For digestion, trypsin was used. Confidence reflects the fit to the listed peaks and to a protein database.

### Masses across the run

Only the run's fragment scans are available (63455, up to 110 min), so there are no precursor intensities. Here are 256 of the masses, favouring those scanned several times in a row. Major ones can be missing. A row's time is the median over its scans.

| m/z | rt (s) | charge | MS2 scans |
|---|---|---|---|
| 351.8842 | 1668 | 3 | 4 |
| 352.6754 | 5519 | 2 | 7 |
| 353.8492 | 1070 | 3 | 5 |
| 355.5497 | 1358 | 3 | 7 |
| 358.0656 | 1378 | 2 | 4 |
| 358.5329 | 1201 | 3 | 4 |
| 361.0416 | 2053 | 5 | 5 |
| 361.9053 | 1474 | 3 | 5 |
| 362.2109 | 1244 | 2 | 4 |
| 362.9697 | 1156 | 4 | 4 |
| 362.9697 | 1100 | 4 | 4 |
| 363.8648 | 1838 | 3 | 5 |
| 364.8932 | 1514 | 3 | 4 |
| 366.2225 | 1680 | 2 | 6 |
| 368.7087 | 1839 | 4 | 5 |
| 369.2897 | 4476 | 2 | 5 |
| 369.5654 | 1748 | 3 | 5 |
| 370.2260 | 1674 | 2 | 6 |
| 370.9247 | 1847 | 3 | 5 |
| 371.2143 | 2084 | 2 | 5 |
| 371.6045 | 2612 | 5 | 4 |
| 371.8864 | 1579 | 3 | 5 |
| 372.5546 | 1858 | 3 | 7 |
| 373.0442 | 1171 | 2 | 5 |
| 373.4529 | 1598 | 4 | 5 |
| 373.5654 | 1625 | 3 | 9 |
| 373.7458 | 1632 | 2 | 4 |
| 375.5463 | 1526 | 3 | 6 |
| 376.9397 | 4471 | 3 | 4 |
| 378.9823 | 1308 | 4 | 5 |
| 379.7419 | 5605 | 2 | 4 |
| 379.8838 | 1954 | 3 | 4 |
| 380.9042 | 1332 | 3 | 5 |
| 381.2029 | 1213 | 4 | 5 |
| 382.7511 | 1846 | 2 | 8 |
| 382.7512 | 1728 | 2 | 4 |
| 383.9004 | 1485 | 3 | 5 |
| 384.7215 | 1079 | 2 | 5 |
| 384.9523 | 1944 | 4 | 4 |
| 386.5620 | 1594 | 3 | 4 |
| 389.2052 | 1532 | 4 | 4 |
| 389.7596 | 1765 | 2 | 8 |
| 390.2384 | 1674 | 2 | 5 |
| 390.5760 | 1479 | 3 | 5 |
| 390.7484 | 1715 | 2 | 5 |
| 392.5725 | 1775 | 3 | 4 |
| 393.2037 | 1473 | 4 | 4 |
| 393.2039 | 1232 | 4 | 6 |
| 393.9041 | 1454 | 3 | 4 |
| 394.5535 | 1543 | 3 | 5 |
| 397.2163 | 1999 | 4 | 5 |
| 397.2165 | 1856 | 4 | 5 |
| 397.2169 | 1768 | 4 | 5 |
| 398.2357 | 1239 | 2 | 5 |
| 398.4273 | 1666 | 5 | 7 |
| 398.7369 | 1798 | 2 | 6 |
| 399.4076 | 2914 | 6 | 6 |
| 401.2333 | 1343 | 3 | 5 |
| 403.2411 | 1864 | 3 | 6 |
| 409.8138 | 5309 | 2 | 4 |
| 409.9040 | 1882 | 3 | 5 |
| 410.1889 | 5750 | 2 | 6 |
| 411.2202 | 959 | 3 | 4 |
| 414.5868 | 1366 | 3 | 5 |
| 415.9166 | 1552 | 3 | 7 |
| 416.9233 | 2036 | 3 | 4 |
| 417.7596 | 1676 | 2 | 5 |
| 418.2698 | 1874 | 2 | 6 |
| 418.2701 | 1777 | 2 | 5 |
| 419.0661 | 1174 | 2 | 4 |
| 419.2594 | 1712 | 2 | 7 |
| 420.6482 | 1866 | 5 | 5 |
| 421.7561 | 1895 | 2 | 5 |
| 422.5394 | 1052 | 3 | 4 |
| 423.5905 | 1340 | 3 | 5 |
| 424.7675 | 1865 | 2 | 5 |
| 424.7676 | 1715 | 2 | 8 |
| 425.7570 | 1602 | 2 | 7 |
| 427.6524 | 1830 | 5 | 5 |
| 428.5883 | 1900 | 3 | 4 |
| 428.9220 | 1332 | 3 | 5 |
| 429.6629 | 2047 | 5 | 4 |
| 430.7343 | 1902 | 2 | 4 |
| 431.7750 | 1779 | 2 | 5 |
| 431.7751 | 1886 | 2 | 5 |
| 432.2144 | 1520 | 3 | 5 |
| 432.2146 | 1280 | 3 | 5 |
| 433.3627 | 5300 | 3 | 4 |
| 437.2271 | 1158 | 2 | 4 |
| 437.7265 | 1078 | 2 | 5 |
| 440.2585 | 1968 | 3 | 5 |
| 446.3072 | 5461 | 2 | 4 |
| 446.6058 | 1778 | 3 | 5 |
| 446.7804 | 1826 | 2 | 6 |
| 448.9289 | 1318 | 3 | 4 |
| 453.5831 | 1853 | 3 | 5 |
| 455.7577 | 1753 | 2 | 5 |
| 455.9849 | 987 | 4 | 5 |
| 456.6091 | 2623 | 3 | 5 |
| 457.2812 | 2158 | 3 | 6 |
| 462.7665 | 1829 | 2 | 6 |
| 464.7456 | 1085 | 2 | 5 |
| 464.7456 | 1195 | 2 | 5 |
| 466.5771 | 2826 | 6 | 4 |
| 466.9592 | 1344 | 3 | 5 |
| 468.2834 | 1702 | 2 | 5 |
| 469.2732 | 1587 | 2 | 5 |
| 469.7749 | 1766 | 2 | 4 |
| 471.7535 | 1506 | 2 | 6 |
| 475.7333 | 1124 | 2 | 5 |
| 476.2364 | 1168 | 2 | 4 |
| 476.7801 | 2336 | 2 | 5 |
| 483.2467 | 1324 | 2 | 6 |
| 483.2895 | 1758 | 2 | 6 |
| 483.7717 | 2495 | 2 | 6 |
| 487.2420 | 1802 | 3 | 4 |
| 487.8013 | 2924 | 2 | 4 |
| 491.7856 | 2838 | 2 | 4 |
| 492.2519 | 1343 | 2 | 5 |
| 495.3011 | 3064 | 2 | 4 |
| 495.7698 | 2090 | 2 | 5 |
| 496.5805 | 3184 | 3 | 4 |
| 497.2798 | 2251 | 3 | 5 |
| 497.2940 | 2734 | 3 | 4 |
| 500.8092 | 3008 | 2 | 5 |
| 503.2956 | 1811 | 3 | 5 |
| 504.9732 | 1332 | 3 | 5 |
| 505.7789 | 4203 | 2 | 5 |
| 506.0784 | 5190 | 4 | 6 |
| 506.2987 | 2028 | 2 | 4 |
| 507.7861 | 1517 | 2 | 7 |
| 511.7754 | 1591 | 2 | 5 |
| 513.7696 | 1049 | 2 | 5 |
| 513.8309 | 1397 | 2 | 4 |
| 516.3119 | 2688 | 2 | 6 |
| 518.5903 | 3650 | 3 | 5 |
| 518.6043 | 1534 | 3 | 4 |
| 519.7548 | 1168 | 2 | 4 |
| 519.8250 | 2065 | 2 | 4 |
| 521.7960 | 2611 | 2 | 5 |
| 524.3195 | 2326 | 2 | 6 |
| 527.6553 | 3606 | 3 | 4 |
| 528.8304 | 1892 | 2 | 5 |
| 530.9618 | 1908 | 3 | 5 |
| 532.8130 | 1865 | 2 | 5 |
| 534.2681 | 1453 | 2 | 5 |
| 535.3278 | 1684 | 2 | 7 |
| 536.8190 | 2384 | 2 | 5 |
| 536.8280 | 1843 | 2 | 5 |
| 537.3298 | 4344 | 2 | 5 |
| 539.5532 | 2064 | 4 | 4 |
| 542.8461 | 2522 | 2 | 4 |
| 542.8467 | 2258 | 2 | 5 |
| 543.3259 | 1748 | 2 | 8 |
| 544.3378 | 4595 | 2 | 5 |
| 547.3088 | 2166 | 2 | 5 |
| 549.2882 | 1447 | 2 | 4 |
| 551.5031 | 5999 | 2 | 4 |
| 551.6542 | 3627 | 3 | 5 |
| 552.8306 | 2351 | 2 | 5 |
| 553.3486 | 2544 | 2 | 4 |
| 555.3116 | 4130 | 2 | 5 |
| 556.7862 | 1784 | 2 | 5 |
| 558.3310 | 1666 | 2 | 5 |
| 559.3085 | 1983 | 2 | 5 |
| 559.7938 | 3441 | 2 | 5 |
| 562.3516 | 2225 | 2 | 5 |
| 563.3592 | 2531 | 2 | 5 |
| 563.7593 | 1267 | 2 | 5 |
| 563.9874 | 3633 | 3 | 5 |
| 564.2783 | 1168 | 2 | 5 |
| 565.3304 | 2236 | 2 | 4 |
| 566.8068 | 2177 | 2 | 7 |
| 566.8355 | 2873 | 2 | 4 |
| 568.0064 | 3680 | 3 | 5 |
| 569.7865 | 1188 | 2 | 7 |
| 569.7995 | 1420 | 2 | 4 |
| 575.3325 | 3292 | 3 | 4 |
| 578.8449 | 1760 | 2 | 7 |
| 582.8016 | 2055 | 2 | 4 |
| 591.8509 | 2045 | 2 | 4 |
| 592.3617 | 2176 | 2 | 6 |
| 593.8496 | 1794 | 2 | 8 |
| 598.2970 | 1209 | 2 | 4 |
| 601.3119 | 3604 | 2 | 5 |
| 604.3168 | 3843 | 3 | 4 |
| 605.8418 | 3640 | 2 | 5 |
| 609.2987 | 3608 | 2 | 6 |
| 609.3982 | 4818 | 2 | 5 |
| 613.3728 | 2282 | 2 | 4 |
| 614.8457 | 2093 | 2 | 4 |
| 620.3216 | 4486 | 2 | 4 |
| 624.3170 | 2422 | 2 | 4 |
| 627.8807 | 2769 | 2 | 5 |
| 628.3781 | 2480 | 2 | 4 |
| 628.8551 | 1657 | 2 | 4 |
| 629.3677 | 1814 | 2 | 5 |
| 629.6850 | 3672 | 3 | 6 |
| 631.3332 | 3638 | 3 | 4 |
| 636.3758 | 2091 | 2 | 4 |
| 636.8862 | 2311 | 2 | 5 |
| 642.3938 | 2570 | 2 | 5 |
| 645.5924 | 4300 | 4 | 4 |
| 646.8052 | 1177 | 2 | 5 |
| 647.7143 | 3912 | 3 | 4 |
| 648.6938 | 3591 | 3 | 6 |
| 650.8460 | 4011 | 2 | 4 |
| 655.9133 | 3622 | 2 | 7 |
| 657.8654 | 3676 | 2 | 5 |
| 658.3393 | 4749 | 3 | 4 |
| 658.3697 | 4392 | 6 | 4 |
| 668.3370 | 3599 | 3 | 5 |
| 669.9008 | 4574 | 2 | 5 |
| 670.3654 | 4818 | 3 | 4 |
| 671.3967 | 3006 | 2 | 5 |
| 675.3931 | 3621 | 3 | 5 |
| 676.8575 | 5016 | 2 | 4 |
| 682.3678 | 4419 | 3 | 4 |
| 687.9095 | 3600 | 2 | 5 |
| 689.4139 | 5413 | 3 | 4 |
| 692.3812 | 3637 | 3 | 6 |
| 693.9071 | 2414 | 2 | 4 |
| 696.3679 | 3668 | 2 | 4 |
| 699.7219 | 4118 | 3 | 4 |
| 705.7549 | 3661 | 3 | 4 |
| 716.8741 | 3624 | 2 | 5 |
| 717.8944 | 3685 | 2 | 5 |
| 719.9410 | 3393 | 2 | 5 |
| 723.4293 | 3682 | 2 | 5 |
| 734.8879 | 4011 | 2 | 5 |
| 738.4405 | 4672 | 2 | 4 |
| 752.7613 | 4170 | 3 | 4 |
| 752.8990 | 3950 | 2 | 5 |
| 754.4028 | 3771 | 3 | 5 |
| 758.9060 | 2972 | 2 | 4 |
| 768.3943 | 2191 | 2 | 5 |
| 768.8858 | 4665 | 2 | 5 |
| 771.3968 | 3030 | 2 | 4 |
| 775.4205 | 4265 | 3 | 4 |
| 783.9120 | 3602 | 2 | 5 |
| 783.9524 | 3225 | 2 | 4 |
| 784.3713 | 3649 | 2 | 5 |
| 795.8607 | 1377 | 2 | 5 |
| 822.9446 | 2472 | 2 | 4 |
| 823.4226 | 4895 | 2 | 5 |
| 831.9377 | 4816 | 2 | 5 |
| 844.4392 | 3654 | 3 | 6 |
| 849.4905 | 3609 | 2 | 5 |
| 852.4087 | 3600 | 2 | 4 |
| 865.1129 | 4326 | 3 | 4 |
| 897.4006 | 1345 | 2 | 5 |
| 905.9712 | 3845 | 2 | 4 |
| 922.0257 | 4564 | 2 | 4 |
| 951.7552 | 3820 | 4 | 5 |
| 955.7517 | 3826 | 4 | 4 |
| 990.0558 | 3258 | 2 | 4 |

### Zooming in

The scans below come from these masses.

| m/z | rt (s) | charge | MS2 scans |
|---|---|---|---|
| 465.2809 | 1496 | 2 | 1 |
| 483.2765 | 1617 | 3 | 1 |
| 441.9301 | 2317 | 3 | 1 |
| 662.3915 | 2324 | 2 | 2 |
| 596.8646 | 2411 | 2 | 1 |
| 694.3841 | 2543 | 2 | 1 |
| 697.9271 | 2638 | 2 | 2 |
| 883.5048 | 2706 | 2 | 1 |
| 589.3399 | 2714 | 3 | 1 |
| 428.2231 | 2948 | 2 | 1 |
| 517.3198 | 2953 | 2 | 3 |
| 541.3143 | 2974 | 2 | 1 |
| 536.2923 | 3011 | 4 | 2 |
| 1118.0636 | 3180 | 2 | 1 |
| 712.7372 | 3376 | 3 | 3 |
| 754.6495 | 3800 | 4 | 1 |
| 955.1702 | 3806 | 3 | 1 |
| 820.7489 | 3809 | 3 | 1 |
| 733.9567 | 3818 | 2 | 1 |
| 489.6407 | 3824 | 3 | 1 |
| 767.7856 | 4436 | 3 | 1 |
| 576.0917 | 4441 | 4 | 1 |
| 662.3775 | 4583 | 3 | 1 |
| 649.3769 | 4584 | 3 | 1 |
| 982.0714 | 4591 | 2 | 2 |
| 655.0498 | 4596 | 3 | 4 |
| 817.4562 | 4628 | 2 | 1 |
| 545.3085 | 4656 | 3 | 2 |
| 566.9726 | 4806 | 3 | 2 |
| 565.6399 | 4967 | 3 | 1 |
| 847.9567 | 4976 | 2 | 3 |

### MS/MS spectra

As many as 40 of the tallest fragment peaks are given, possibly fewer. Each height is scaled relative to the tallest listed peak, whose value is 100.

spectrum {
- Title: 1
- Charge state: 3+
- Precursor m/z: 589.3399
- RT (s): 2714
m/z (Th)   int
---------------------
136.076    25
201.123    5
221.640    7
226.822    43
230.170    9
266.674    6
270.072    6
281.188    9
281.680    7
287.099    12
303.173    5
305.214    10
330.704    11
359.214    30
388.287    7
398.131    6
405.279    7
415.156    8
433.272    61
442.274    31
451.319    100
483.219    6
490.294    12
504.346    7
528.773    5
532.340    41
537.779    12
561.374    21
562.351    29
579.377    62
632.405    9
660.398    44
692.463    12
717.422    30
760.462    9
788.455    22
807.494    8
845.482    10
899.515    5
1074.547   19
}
Ion assignments: 281.680 y2-17(2+); 287.099 internal GND; 305.214 intact tag; 405.279 a1; 433.272 b1; 451.319 y1; 504.346 a2; 532.340 b2; 562.351 y2-17; 579.377 y2; 632.405 a3; 660.398 b3; 692.463 y3; 717.422 b4; 760.462 a5; 788.455 b5; 807.494 y4; 845.482 b6; 1074.547 b8
Candidate: [+304.2071]-QVQGAGNDLQK[+304.2071]
How sure: confident

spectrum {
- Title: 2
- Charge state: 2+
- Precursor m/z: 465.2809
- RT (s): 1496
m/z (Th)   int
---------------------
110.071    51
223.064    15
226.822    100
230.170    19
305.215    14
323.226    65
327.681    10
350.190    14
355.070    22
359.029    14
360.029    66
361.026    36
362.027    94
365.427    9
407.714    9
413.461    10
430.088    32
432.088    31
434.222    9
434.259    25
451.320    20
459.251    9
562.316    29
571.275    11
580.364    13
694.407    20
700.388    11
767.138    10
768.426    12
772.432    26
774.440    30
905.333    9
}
Ion assignments: no assignments
Candidate: none found

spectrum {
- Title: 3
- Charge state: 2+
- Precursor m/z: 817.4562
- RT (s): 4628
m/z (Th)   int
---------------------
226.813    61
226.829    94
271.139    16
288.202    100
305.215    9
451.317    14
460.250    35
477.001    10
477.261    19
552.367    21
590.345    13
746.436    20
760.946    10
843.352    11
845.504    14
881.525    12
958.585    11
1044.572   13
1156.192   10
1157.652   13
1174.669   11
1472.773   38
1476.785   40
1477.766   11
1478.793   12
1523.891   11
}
Ion assignments: 288.202 y2; 305.215 intact tag; 460.250 y4; 477.261 b2; 590.345 b3; 746.436 b5; 845.504 b6; 958.585 b7; 1044.572 y10; 1157.652 y11; 1174.669 b9
Candidate: [+304.2071]-GDLVGVITDGDIR
How sure: confident

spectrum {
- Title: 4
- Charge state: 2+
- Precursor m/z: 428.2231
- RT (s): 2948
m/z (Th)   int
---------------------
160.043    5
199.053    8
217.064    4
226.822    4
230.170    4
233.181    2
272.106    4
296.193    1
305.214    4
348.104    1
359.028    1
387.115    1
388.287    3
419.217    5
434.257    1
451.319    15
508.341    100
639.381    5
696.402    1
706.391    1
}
Ion assignments: no assignments
Candidate: not identified

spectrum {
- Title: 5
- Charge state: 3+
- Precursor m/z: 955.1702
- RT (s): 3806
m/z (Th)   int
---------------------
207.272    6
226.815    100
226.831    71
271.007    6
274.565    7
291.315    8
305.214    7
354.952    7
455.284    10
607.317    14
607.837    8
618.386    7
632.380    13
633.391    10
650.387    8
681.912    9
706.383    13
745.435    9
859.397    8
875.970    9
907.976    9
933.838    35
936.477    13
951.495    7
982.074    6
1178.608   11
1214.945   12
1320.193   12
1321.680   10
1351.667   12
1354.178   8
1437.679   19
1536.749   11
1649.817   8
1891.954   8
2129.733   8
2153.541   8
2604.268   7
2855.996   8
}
Ion assignments: 305.214 intact tag; 455.284 b3(2+); 607.317 y5; 607.837 b6(2+); 706.383 y6; 907.976 b12(2+); 933.838 p-64(3+); 936.477 y8; 1178.608 y10; 1437.679 y13; 1536.749 y14; 1649.817 y15
Candidate: [+304.2071]-GK[+304.2071]DGM[+15.9949]TIVSGDEITEVPTYAR
How sure: probable

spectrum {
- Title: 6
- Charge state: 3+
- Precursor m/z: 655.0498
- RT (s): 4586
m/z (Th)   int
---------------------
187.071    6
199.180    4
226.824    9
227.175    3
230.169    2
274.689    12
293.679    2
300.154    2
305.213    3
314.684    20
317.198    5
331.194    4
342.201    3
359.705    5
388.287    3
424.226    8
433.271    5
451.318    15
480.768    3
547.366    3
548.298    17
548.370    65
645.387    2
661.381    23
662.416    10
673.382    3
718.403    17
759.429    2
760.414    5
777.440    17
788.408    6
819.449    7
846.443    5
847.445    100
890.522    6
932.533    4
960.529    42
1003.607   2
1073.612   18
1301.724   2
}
Ion assignments: 187.071 internal GE; 199.180 internal IL-28; 227.175 internal IL; 274.689 y2(2+); 300.154 internal IGE; 305.213 intact tag; 342.201 internal LID; 433.271 b1; 451.318 y1; 548.298 b2; 548.370 y2; 645.387 y3-17; 661.381 b3; 662.416 y3; 718.403 b4; 759.429 y4-18; 760.414 y4-17; 777.440 y4; 819.449 a5; 847.445 b5; 890.522 y5; 932.533 a6; 960.529 b6; 1003.607 y6; 1073.612 b7; 1301.724 b9
Candidate: [+304.2071]-QDIGEILIDNPK[+304.2071]
How sure: confident

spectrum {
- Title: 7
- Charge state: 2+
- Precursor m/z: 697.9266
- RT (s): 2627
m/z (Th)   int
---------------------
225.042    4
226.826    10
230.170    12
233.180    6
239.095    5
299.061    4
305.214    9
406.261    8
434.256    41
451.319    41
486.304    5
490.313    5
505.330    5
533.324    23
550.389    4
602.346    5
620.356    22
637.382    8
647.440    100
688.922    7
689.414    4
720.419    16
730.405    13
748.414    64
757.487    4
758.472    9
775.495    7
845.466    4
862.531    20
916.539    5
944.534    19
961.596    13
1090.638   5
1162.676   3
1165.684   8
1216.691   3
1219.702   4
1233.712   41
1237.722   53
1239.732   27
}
Ion assignments: 305.214 intact tag; 406.261 a1; 434.256 b1; 451.319 y1; 505.330 a2; 533.324 b2; 550.389 y2; 602.346 b3-18; 620.356 b3; 647.440 y3; 688.922 p-18(2+); 689.414 p-17(2+); 720.419 a4; 730.405 b4-18; 748.414 b4; 757.487 y4-18; 758.472 y4-17; 775.495 y4; 845.466 b5; 862.531 y5; 916.539 a6; 944.534 b6; 961.596 y6
Candidate: [+304.2071]-EVSQPVK[+304.2071]
How sure: confident

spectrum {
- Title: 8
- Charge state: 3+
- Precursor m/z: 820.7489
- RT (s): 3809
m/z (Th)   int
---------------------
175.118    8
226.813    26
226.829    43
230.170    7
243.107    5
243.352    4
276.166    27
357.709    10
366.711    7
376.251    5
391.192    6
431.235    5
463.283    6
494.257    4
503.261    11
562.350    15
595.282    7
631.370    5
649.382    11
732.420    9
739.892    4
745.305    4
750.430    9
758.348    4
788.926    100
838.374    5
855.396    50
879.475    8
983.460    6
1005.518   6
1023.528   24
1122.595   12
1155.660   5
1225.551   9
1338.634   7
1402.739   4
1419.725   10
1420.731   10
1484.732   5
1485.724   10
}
Ion assignments: 175.118 y1; 243.107 internal NQ; 276.166 y2; 391.192 y3; 463.283 b2; 562.350 b3; 595.282 y5; 631.370 b4-18; 649.382 b4; 732.420 b5-18; 750.430 b5; 758.348 y6; 838.374 y7-17; 855.396 y7; 879.475 b6; 983.460 y8; 1005.518 b8-18; 1023.528 b8; 1122.595 b9; 1225.551 y10; 1338.634 y11
Candidate: [+304.2071]-GTVSTESGVLNQQPYGFN[+0.9840]TR
How sure: confident

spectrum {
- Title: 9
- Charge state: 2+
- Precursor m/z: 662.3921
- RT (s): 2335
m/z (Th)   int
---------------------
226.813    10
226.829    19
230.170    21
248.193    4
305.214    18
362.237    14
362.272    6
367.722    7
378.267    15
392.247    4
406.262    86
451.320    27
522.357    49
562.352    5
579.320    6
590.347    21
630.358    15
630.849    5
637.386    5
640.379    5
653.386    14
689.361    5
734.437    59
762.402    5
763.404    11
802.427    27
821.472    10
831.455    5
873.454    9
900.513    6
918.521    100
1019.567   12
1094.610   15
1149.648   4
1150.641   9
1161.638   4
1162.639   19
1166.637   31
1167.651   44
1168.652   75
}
Ion assignments: 305.214 intact tag; 367.722 y4(2+); 378.267 a1; 406.262 b1; 451.320 y1; 522.357 y2; 562.352 a3; 590.347 b3; 637.386 y3; 653.386 p-18(2+); 734.437 y4; 802.427 b5; 821.472 y5; 900.513 y6-18; 918.521 y6
Candidate: [+304.2071]-TPSPDAK[+304.2071]
How sure: confident

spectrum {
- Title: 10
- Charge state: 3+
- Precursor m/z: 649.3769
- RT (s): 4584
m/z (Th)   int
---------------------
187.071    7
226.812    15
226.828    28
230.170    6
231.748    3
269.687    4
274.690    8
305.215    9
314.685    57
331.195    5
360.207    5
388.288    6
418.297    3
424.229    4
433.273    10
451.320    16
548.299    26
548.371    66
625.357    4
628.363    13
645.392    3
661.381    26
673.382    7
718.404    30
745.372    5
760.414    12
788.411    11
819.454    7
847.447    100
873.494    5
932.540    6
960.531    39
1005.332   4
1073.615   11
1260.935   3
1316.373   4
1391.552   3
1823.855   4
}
Compared with scan 6, this peptide measures about 17.02 Da lighter. Shared peaks include scan 6's b3, b4, b5, b6, b7, y1, y2 and y2(2+). Moved by the same mass: that scan's y3 to 645.392, y4 to 760.414, y5 to 873.494.
Ion assignments: 187.071 internal GE; 274.690 y2(2+); 305.215 intact tag; 314.685 y3-17(2+); 433.273 b1; 451.320 y1; 548.299 b2; 548.371 y2; 628.363 y3-17; 645.392 y3; 661.381 b3; 718.404 b4; 760.414 y4; 819.454 a5; 847.447 b5; 873.494 y5; 932.540 a6; 960.531 b6; 1073.615 b7
Candidate: [+304.2071]-QDIGEILIDN[-17.0265]PK[+304.2071]
How sure: likely

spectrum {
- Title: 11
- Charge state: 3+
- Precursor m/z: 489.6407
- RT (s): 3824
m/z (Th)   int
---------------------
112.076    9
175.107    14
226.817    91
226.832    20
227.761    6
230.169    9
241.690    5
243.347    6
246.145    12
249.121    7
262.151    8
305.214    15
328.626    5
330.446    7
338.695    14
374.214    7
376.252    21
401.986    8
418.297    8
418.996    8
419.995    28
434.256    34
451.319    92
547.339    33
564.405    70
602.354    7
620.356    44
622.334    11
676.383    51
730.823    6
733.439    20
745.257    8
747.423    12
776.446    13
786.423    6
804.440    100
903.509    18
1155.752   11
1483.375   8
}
Ion assignments: 305.214 intact tag; 434.256 b1; 451.319 y1; 547.339 b2; 564.405 y2; 676.383 b3; 747.423 b4; 776.446 a5; 786.423 b5-18; 804.440 b5; 903.509 b6
Candidate: [+304.2071]-EIEAGVLK[+304.2071]
How sure: confident

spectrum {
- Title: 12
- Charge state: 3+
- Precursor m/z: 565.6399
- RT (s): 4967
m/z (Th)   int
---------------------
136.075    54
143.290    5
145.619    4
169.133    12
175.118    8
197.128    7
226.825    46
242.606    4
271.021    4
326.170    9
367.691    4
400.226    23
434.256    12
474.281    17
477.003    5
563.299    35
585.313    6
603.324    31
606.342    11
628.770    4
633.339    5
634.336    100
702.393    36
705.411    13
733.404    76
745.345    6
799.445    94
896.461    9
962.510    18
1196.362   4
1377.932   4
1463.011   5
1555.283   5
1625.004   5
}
Ion assignments: 136.075 Imm-Y; 169.133 internal PV-28; 175.118 y1; 197.128 internal PV; 326.170 internal PVE; 400.226 y6(2+); 434.256 b1; 474.281 y3; 563.299 b2; 585.313 y4-18; 603.324 y4; 606.342 a3; 634.336 b3; 702.393 y5; 705.411 a4; 733.404 b4; 799.445 y6; 896.461 b5; 962.510 y7
Candidate: [+304.2071]-EEAVYPVEWLR
How sure: confident

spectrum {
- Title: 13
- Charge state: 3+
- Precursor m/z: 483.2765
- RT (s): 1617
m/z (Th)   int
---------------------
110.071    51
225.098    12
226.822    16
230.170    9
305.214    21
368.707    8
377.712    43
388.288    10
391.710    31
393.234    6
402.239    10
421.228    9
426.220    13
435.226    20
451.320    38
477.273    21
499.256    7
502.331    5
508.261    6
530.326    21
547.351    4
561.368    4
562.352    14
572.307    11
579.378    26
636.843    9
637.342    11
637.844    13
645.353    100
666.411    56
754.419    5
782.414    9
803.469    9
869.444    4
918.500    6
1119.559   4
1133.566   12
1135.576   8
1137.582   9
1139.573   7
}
Ion assignments: 110.071 Imm-H; 225.098 internal HS; 305.214 intact tag; 391.710 b4(2+); 393.234 y4-18(2+); 402.239 y4(2+); 426.220 b5-18(2+); 435.226 b5(2+); 451.320 y1; 477.273 p-18(3+); 499.256 b6(2+); 502.331 a2; 530.326 b2; 561.368 y2-18; 562.352 y2-17; 579.378 y2; 645.353 b3; 666.411 y3; 754.419 a4; 782.414 b4; 803.469 y4; 869.444 b5; 918.500 y5
Candidate: [+304.2071]-PQDHSQK[+304.2071]
How sure: confident

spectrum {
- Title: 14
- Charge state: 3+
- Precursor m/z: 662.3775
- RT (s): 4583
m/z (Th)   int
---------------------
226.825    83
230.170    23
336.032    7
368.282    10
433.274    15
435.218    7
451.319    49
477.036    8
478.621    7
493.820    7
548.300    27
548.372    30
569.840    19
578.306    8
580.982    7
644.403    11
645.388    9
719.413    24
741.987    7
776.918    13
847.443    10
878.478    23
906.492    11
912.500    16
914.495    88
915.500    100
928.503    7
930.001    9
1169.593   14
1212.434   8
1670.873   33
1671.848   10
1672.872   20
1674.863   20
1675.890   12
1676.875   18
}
Against scan 6, this peptide measures about 21.98 Da heavier. Recurring here: scan 6's b1, b2, b5, y1 and y2. Shifted by that mass: that scan's y5 to 912.500.
Ion assignments: 433.274 b1; 451.319 y1; 548.300 b2; 548.372 y2; 569.840 y7(2+); 644.403 y3-18; 645.388 y3-17; 719.413 y10(2+); 776.918 y11(2+); 847.443 b5; 912.500 y5
Candidate: [+304.2071]-QDIGEILIDNPK[+304.2071], carrying a sodium ion in place of a proton (+21.982 Da) at an undetermined site
How sure: probable

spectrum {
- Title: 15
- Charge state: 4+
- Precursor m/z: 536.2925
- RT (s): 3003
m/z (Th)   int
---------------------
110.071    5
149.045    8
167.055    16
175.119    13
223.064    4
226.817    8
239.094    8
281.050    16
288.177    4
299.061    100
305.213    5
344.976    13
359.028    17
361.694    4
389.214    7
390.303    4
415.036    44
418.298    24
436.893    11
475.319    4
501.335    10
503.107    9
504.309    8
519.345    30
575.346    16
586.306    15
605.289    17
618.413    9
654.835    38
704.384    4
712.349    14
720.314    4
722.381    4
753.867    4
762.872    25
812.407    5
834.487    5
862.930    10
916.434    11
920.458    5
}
Ion assignments: 110.071 Imm-H; 175.119 y1; 305.213 intact tag; 389.214 y3; 390.303 a1; 418.298 b1; 436.893 y11(3+); 501.335 b2-18; 519.345 b2; 586.306 y10(2+); 605.289 y5; 618.413 b3; 654.835 y11(2+); 712.349 y12(2+); 720.314 y6; 753.867 y13-18(2+); 762.872 y13(2+); 812.407 y14(2+); 834.487 b5; 862.930 y15(2+); 916.434 y8
Candidate: [+304.2071]-LTVTDHVRPVDSEVDR
How sure: confident

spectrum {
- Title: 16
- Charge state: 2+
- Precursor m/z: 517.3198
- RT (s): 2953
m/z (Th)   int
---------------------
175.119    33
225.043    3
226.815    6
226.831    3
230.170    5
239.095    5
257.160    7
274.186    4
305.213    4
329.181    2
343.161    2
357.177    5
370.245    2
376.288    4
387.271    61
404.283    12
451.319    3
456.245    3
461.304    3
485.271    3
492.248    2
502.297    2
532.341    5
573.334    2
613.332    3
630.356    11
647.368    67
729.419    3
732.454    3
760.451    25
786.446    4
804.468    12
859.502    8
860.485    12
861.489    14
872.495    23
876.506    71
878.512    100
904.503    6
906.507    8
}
Ion assignments: 175.119 y1; 257.160 y2-17; 274.186 y2; 305.213 intact tag; 357.177 internal GADI; 370.245 y3-17; 376.288 a1; 387.271 y3; 404.283 b1; 461.304 b2; 485.271 y4-17; 502.297 y4; 532.341 b3; 573.334 y5; 613.332 y6-17; 630.356 y6; 647.368 b4; 732.454 a5; 760.451 b5
Candidate: [+304.2071]-VGADIVR
How sure: confident

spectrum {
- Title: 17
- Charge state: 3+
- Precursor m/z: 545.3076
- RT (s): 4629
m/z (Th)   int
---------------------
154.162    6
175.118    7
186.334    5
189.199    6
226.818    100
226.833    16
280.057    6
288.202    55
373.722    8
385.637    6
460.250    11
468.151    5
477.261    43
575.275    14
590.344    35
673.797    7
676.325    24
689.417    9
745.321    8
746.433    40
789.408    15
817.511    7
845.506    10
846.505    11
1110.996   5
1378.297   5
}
Same neutral mass as scan 3, at another charge and at about the same time. The peaks in common include that scan's b2, b3, b5, b6, y2 and y4.
Ion assignments: 175.118 y1; 288.202 y2; 460.250 y4; 477.261 b2; 575.275 y5; 590.344 b3; 676.325 y6; 689.417 b4; 746.433 b5; 789.408 y7; 817.511 a6; 845.506 b6
Candidate: [+304.2071]-GDLVGVITDGDIR
How sure: confident

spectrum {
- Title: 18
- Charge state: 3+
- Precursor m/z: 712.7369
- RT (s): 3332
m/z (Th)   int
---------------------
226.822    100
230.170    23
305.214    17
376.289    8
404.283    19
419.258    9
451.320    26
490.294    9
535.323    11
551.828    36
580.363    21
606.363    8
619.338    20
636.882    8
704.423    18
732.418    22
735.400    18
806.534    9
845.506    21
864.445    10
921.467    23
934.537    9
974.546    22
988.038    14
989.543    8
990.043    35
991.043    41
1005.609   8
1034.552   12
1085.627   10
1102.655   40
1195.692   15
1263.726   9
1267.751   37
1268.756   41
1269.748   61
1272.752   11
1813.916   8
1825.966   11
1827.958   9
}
Ion assignments: 305.214 intact tag; 376.289 a1; 404.283 b1; 535.323 b2; 551.828 y7(2+); 606.363 b3; 636.882 y9(2+); 735.400 b4; 864.445 b5; 921.467 b6; 1005.609 y6; 1034.552 b7; 1085.627 y7-17; 1102.655 y7; 1272.752 y9
Candidate: [+304.2071]-VMAEEGLPPK[+304.2071]EATR
How sure: confident
Likely also present: [+304.2071]-NAELIEK[+304.2071]/2 at m/z 712.93, with 451.320 y1; 490.294 b2; 580.363 y2; 619.338 b3; 732.418 b4; 806.534 y4; 845.506 b5; 974.546 b6

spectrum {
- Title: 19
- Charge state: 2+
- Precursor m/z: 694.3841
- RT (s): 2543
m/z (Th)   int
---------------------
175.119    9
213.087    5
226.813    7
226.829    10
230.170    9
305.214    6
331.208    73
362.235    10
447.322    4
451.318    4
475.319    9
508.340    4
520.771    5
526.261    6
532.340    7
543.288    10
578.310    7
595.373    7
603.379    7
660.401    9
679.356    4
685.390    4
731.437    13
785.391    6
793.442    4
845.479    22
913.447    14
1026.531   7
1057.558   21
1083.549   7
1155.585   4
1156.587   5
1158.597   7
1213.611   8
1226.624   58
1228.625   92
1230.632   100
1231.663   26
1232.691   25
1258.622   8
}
Ion assignments: 175.119 y1; 305.214 intact tag; 331.208 y3; 362.235 b1; 447.322 a2; 475.319 b2; 526.261 y5-17; 532.340 b3; 543.288 y5; 603.379 b4; 660.401 b5; 731.437 b6; 785.391 y8; 845.479 b7; 913.447 y10; 1026.531 y11; 1057.558 b9
Candidate: [+304.2071]-GLGAGANPDVGR
How sure: confident

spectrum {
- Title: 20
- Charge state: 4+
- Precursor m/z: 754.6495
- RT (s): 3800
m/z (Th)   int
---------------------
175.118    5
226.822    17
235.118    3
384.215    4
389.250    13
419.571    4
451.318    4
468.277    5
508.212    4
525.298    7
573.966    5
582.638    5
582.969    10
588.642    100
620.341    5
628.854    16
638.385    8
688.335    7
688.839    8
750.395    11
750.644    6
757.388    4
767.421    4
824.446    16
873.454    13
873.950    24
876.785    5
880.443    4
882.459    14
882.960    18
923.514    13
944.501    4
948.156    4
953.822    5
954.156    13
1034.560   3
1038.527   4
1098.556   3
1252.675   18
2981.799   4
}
Ion assignments: 175.118 y1; 235.118 internal PH; 389.250 y3; 419.571 y10(3+); 468.277 b1; 508.212 internal PHTGD; 525.298 b2; 588.642 y15(3+); 620.341 y10-17(2+); 628.854 y10(2+); 638.385 b3; 750.395 y20(3+); 767.421 b4; 824.446 b5; 873.454 y15-18(2+); 873.950 y15-17(2+); 880.443 b14(2+); 882.459 y15(2+); 882.960 y15(2+) 13C; 923.514 b6; 944.501 y8; 1038.527 y18-17(2+); 1252.675 b9
Candidate: [+304.2071]-YGLEGVITDPHTGDRRPLTEDTLR
How sure: probable

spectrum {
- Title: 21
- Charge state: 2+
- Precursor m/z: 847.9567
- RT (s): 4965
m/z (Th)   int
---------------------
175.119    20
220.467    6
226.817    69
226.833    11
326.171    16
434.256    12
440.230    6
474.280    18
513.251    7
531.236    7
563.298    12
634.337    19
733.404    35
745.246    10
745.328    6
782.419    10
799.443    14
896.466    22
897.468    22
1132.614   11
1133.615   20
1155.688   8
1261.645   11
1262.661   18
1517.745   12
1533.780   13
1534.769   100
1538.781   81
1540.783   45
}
Same neutral mass as scan 12, at another charge and at about the same time. Shared peaks include that scan's b1, b2, b3, b4, b5, y1, y3 and y6.
Ion assignments: 175.119 y1; 326.171 internal PVE; 434.256 b1; 474.280 y3; 563.298 b2; 634.337 b3; 733.404 b4; 782.419 y6-17; 799.443 y6; 896.466 b5; 897.468 b5 13C; 1132.614 y9; 1261.645 y10
Candidate: [+304.2071]-EEAVYPVEWLR
How sure: confident

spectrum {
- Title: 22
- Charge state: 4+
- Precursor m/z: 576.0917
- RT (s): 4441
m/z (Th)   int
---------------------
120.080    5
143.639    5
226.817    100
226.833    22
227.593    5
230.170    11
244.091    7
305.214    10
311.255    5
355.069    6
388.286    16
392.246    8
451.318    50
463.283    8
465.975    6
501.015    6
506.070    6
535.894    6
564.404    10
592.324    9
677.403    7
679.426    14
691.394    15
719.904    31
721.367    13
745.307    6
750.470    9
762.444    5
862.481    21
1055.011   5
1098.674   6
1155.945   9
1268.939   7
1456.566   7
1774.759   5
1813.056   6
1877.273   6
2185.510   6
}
Ion assignments: 305.214 intact tag; 392.246 b1; 451.318 y1; 463.283 b2; 564.404 y2; 592.324 b3; 679.426 y3; 691.394 b7(2+); 719.904 b8(2+); 721.367 b4; 750.470 y4
Candidate: [+304.2071]-SAEEIK[+304.2071]DGIADLK[+304.2071]
How sure: confident

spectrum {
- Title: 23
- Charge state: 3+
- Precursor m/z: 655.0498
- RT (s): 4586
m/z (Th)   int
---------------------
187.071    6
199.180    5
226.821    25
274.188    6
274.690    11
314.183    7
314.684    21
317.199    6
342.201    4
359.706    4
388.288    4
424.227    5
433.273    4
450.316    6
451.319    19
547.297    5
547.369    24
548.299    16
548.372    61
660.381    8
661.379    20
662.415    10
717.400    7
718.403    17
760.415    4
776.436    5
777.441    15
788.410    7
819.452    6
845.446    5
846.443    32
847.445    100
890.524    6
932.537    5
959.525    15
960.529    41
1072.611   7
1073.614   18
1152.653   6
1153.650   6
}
The same precursor as scan 6 and at about the same time. The peaks in common include that scan's b6, b7, y1, y2, y2(2+), y3, y4 and y5.
Ion assignments: 187.071 internal GE; 274.690 y2(2+); 342.201 internal LID; 433.273 b1; 451.319 y1; 548.299 b2; 548.372 y2; 661.379 b3; 662.415 y3; 718.403 b4; 760.415 y4-17; 777.441 y4; 819.452 a5; 847.445 b5; 890.524 y5; 932.537 a6; 960.529 b6; 1073.614 b7
Candidate: [+304.2071]-QDIGEILIDNPK[+304.2071]
How sure: confident

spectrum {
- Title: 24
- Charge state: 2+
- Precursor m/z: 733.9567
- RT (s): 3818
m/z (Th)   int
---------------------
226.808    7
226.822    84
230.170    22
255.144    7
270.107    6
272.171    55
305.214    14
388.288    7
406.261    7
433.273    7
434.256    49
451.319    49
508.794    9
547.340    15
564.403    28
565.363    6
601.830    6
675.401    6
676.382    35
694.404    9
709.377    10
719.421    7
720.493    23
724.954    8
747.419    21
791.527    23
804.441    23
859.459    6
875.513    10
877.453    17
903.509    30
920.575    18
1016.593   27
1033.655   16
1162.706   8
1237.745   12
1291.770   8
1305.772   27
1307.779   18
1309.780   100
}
Same neutral mass as scan 11, in a different charge state and at about the same time. The peaks in common include that scan's b1, b2, b3, b4, b5, b6, y1 and y2.
Ion assignments: 305.214 intact tag; 406.261 a1; 434.256 b1; 451.319 y1; 547.340 b2; 564.403 y2; 676.382 b3; 719.421 a4; 720.493 y4; 724.954 p-18(2+); 747.419 b4; 791.527 y5; 804.441 b5; 875.513 a6; 903.509 b6; 920.575 y6; 1016.593 b7; 1033.655 y7
Candidate: [+304.2071]-EIEAGVLK[+304.2071]
How sure: confident

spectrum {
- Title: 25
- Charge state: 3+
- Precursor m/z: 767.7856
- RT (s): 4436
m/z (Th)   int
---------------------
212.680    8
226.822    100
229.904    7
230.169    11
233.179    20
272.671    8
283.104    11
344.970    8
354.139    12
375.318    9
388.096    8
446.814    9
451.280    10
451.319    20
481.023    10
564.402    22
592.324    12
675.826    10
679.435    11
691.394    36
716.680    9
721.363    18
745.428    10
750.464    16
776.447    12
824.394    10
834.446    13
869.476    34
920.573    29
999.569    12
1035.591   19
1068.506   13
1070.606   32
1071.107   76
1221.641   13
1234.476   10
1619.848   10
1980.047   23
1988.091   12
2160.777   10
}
The same neutral mass as scan 22, in a different charge state and at about the same time. Recurring here: scan 22's b3, b4, b7(2+), y1, y2, y3 and y4.
Ion assignments: 451.319 y1; 564.402 y2; 592.324 b3; 679.435 y3; 691.394 b7(2+); 721.363 b4; 750.464 y4; 776.447 b9(2+); 834.446 b5; 869.476 b11(2+); 920.573 y6; 1035.591 y7
Candidate: [+304.2071]-SAEEIK[+304.2071]DGIADLK[+304.2071]
How sure: confident

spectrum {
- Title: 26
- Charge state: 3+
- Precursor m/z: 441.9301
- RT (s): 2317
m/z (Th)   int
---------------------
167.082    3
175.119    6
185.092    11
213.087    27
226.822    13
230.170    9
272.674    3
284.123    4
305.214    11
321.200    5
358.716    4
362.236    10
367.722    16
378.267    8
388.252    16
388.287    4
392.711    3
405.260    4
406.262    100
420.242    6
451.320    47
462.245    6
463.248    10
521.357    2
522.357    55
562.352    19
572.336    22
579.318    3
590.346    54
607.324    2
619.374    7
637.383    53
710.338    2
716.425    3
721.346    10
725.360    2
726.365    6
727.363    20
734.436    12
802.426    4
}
Same neutral mass as scan 9, at another charge and at about the same time. The peaks in common include that scan's b1, b3, b5, y1, y2, y3, y4 and y4(2+).
Ion assignments: 167.082 internal PS-18; 185.092 internal PS; 213.087 internal PD; 284.123 internal PDA; 305.214 intact tag; 358.716 y4-18(2+); 367.722 y4(2+); 378.267 a1; 406.262 b1; 451.320 y1; 522.357 y2; 562.352 a3; 572.336 b3-18; 590.346 b3; 619.374 y3-18; 637.383 y3; 716.425 y4-18; 734.436 y4; 802.426 b5
Candidate: [+304.2071]-TPSPDAK[+304.2071]
How sure: probable

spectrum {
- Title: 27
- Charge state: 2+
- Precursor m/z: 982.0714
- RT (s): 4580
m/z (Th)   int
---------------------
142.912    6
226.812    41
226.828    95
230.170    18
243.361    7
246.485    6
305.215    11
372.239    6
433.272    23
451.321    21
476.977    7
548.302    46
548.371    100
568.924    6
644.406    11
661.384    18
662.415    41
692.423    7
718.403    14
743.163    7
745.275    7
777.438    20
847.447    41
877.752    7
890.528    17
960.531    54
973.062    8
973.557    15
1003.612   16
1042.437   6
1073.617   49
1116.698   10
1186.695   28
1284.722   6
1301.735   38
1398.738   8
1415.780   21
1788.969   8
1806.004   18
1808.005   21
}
The same neutral mass as scan 6, at another charge and at about the same time. Shared peaks include scan 6's b7, b9, y1, y2, y3, y4, y5 and y6.
Ion assignments: 305.215 intact tag; 433.272 b1; 451.321 y1; 548.302 b2; 548.371 y2; 644.406 y3-18; 661.384 b3; 662.415 y3; 718.403 b4; 777.438 y4; 847.447 b5; 890.528 y5; 960.531 b6; 973.062 p-18(2+); 973.557 p-17(2+); 1003.612 y6; 1073.617 b7; 1116.698 y7; 1186.695 b8; 1301.735 b9; 1398.738 b10-17; 1415.780 b10
Candidate: [+304.2071]-QDIGEILIDNPK[+304.2071]
How sure: confident

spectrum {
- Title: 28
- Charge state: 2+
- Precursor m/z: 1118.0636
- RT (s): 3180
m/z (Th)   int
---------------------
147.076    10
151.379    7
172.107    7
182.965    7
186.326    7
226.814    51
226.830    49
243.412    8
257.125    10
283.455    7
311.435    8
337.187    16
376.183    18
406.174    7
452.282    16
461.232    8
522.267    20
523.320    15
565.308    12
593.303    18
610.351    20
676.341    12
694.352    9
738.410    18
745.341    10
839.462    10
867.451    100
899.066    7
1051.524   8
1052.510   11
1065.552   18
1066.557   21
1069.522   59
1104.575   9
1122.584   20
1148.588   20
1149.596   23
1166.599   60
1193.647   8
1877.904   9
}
Ion assignments: 147.076 y1; 257.125 y3-18; 337.187 internal PPAA; 376.183 y4; 452.282 b1; 522.267 internal PPAAGQ; 523.320 b2; 610.351 b3; 738.410 b4; 839.462 a5; 867.451 b5; 1051.524 y12-18; 1065.552 b7; 1066.557 b7 13C; 1069.522 y12; 1148.588 b8-18; 1149.596 b8-18 13C; 1166.599 b8
Candidate: [+304.2071]-FASQEPTTPPAAGQATTGAQ
How sure: probable

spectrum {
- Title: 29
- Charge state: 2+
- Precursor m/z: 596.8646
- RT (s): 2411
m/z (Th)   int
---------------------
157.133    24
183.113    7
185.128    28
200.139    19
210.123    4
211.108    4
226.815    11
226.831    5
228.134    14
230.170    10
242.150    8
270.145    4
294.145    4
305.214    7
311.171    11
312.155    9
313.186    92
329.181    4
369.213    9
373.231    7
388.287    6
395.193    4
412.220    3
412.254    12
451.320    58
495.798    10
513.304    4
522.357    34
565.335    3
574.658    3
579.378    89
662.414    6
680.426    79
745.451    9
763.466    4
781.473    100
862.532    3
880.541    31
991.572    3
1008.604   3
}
Ion assignments: 157.133 a2; 185.128 b2; 200.139 internal QV-28; 228.134 internal QV; 242.150 internal IQ; 305.214 intact tag; 311.171 internal QVT-18; 313.186 b3; 329.181 internal QVT; 412.254 b4; 451.320 y1; 495.798 y7-18(2+); 513.304 b5; 522.357 y2; 579.378 y3; 662.414 y4-18; 680.426 y4; 763.466 y5-18; 781.473 y5; 862.532 y6-18; 880.541 y6; 991.572 y7-17; 1008.604 y7
Candidate: AIQVTTGAK[+304.2071]
How sure: confident

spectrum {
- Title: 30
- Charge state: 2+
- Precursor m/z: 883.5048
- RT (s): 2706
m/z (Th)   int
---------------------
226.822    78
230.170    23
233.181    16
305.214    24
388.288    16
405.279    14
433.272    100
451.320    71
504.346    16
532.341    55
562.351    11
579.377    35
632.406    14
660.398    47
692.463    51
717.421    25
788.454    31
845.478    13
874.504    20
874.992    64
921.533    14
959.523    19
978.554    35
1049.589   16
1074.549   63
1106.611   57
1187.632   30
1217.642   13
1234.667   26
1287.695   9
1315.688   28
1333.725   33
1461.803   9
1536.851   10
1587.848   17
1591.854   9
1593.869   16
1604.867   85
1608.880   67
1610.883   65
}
Same neutral mass as scan 1, at another charge and at about the same time. The peaks in common include that scan's b3, b4, b5, b6, b8, y1, y2 and y3.
Ion assignments: 305.214 intact tag; 405.279 a1; 433.272 b1; 451.320 y1; 504.346 a2; 532.341 b2; 562.351 y2-17; 579.377 y2; 632.406 a3; 660.398 b3; 692.463 y3; 717.421 b4; 788.454 b5; 845.478 b6; 874.504 p-18(2+); 874.992 p-17(2+); 921.533 y5; 959.523 b7; 978.554 y6; 1049.589 y7; 1074.549 b8; 1106.611 y8; 1187.632 b9; 1217.642 y9-17; 1234.667 y9; 1287.695 a10; 1315.688 b10; 1333.725 y10
Candidate: [+304.2071]-QVQGAGNDLQK[+304.2071]
How sure: confident

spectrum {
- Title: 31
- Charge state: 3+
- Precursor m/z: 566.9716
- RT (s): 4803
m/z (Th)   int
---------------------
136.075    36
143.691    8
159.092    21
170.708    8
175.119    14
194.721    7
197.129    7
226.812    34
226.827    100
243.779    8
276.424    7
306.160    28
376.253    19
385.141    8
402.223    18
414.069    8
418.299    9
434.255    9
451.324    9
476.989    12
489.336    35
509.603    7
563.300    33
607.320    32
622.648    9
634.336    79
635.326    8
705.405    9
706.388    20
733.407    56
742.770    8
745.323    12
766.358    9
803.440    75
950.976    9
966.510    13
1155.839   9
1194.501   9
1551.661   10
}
Relative to scan 21, this peptide measures about 3.99 Da heavier. Recurring here: scan 21's b1, b2, b3, b4 and y1. Shifted by that mass: that scan's y6 to 803.440.
Ion assignments: 136.075 Imm-Y; 159.092 Imm-W; 175.119 y1; 197.129 internal PV; 402.223 y6(2+); 434.255 b1; 563.300 b2; 607.320 y4; 634.336 b3; 705.405 a4; 706.388 y5; 733.407 b4; 803.440 y6; 966.510 y7
Candidate: [+304.2071]-EEAVYPVEW[+3.9949]LR
How sure: probable

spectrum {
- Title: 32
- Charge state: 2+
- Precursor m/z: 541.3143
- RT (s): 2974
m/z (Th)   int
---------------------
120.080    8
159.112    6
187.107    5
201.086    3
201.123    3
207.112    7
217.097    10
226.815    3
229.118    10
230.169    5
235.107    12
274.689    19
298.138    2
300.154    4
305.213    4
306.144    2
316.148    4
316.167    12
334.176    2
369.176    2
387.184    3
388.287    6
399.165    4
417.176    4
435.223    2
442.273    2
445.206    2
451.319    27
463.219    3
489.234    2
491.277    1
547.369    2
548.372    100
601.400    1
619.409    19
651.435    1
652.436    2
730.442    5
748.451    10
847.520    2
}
Ion assignments: 120.080 Imm-F; 159.112 internal SV-28; 187.107 internal SV; 201.086 internal EA; 201.123 internal VE-28; 207.112 a2; 217.097 b2-18; 229.118 internal VE; 235.107 b2; 298.138 internal EAP; 300.154 internal VEA; 305.213 intact tag; 316.148 internal SVE; 316.167 b3-18; 334.176 b3; 387.184 internal SVEA; 435.223 a4; 445.206 b4-18; 451.319 y1; 463.219 b4; 548.372 y2; 601.400 y3-18; 619.409 y3; 730.442 y4-18; 748.451 y4; 847.520 y5
Candidate: FSVEAPK[+304.2071]
How sure: confident

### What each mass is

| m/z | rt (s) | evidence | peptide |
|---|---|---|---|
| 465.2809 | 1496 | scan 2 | not assigned |
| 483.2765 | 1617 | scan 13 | [+304.2071]-PQDHSQK[+304.2071] |
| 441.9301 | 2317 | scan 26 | [+304.2071]-TPSPDAK[+304.2071] |
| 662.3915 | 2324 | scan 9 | [+304.2071]-TPSPDAK[+304.2071] |
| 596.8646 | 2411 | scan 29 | AIQVTTGAK[+304.2071] |
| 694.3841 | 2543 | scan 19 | [+304.2071]-GLGAGANPDVGR |
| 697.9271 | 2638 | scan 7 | [+304.2071]-EVSQPVK[+304.2071] |
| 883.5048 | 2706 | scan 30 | [+304.2071]-QVQGAGNDLQK[+304.2071] |
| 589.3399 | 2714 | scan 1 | [+304.2071]-QVQGAGNDLQK[+304.2071] |
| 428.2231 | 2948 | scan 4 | not assigned |
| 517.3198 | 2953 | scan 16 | [+304.2071]-VGADIVR |
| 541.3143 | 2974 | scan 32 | FSVEAPK[+304.2071] |
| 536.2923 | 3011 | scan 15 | [+304.2071]-LTVTDHVRPVDSEVDR |
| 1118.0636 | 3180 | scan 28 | [+304.2071]-FASQEPTTPPAAGQATTGAQ |
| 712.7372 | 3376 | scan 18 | [+304.2071]-VMAEEGLPPK[+304.2071]EATR |
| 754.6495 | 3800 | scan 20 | [+304.2071]-YGLEGVITDPHTGDRRPLTEDTLR |
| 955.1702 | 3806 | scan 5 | [+304.2071]-GK[+304.2071]DGM[+15.9949]TIVSGDEITEVPTYAR |
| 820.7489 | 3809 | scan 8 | [+304.2071]-GTVSTESGVLNQQPYGFN[+0.9840]TR |
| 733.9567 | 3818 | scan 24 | [+304.2071]-EIEAGVLK[+304.2071] |
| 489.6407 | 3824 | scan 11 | [+304.2071]-EIEAGVLK[+304.2071] |
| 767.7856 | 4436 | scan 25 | [+304.2071]-SAEEIK[+304.2071]DGIADLK[+304.2071] |
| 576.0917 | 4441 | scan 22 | [+304.2071]-SAEEIK[+304.2071]DGIADLK[+304.2071] |
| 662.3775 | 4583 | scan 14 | [+304.2071]-QDIGEILIDNPK[+304.2071] plus a sodium ion in place of a proton (+21.982 Da), site not determined |
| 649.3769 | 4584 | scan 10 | [+304.2071]-QDIGEILIDN[-17.0265]PK[+304.2071] (uncertain) |
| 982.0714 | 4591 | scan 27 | [+304.2071]-QDIGEILIDNPK[+304.2071] |
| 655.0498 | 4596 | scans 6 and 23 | [+304.2071]-QDIGEILIDNPK[+304.2071] |
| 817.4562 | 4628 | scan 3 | [+304.2071]-GDLVGVITDGDIR |
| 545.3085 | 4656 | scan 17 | [+304.2071]-GDLVGVITDGDIR |
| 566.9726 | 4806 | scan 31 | [+304.2071]-EEAVYPVEW[+3.9949]LR |
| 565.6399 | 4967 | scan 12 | [+304.2071]-EEAVYPVEWLR |
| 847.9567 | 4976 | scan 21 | [+304.2071]-EEAVYPVEWLR |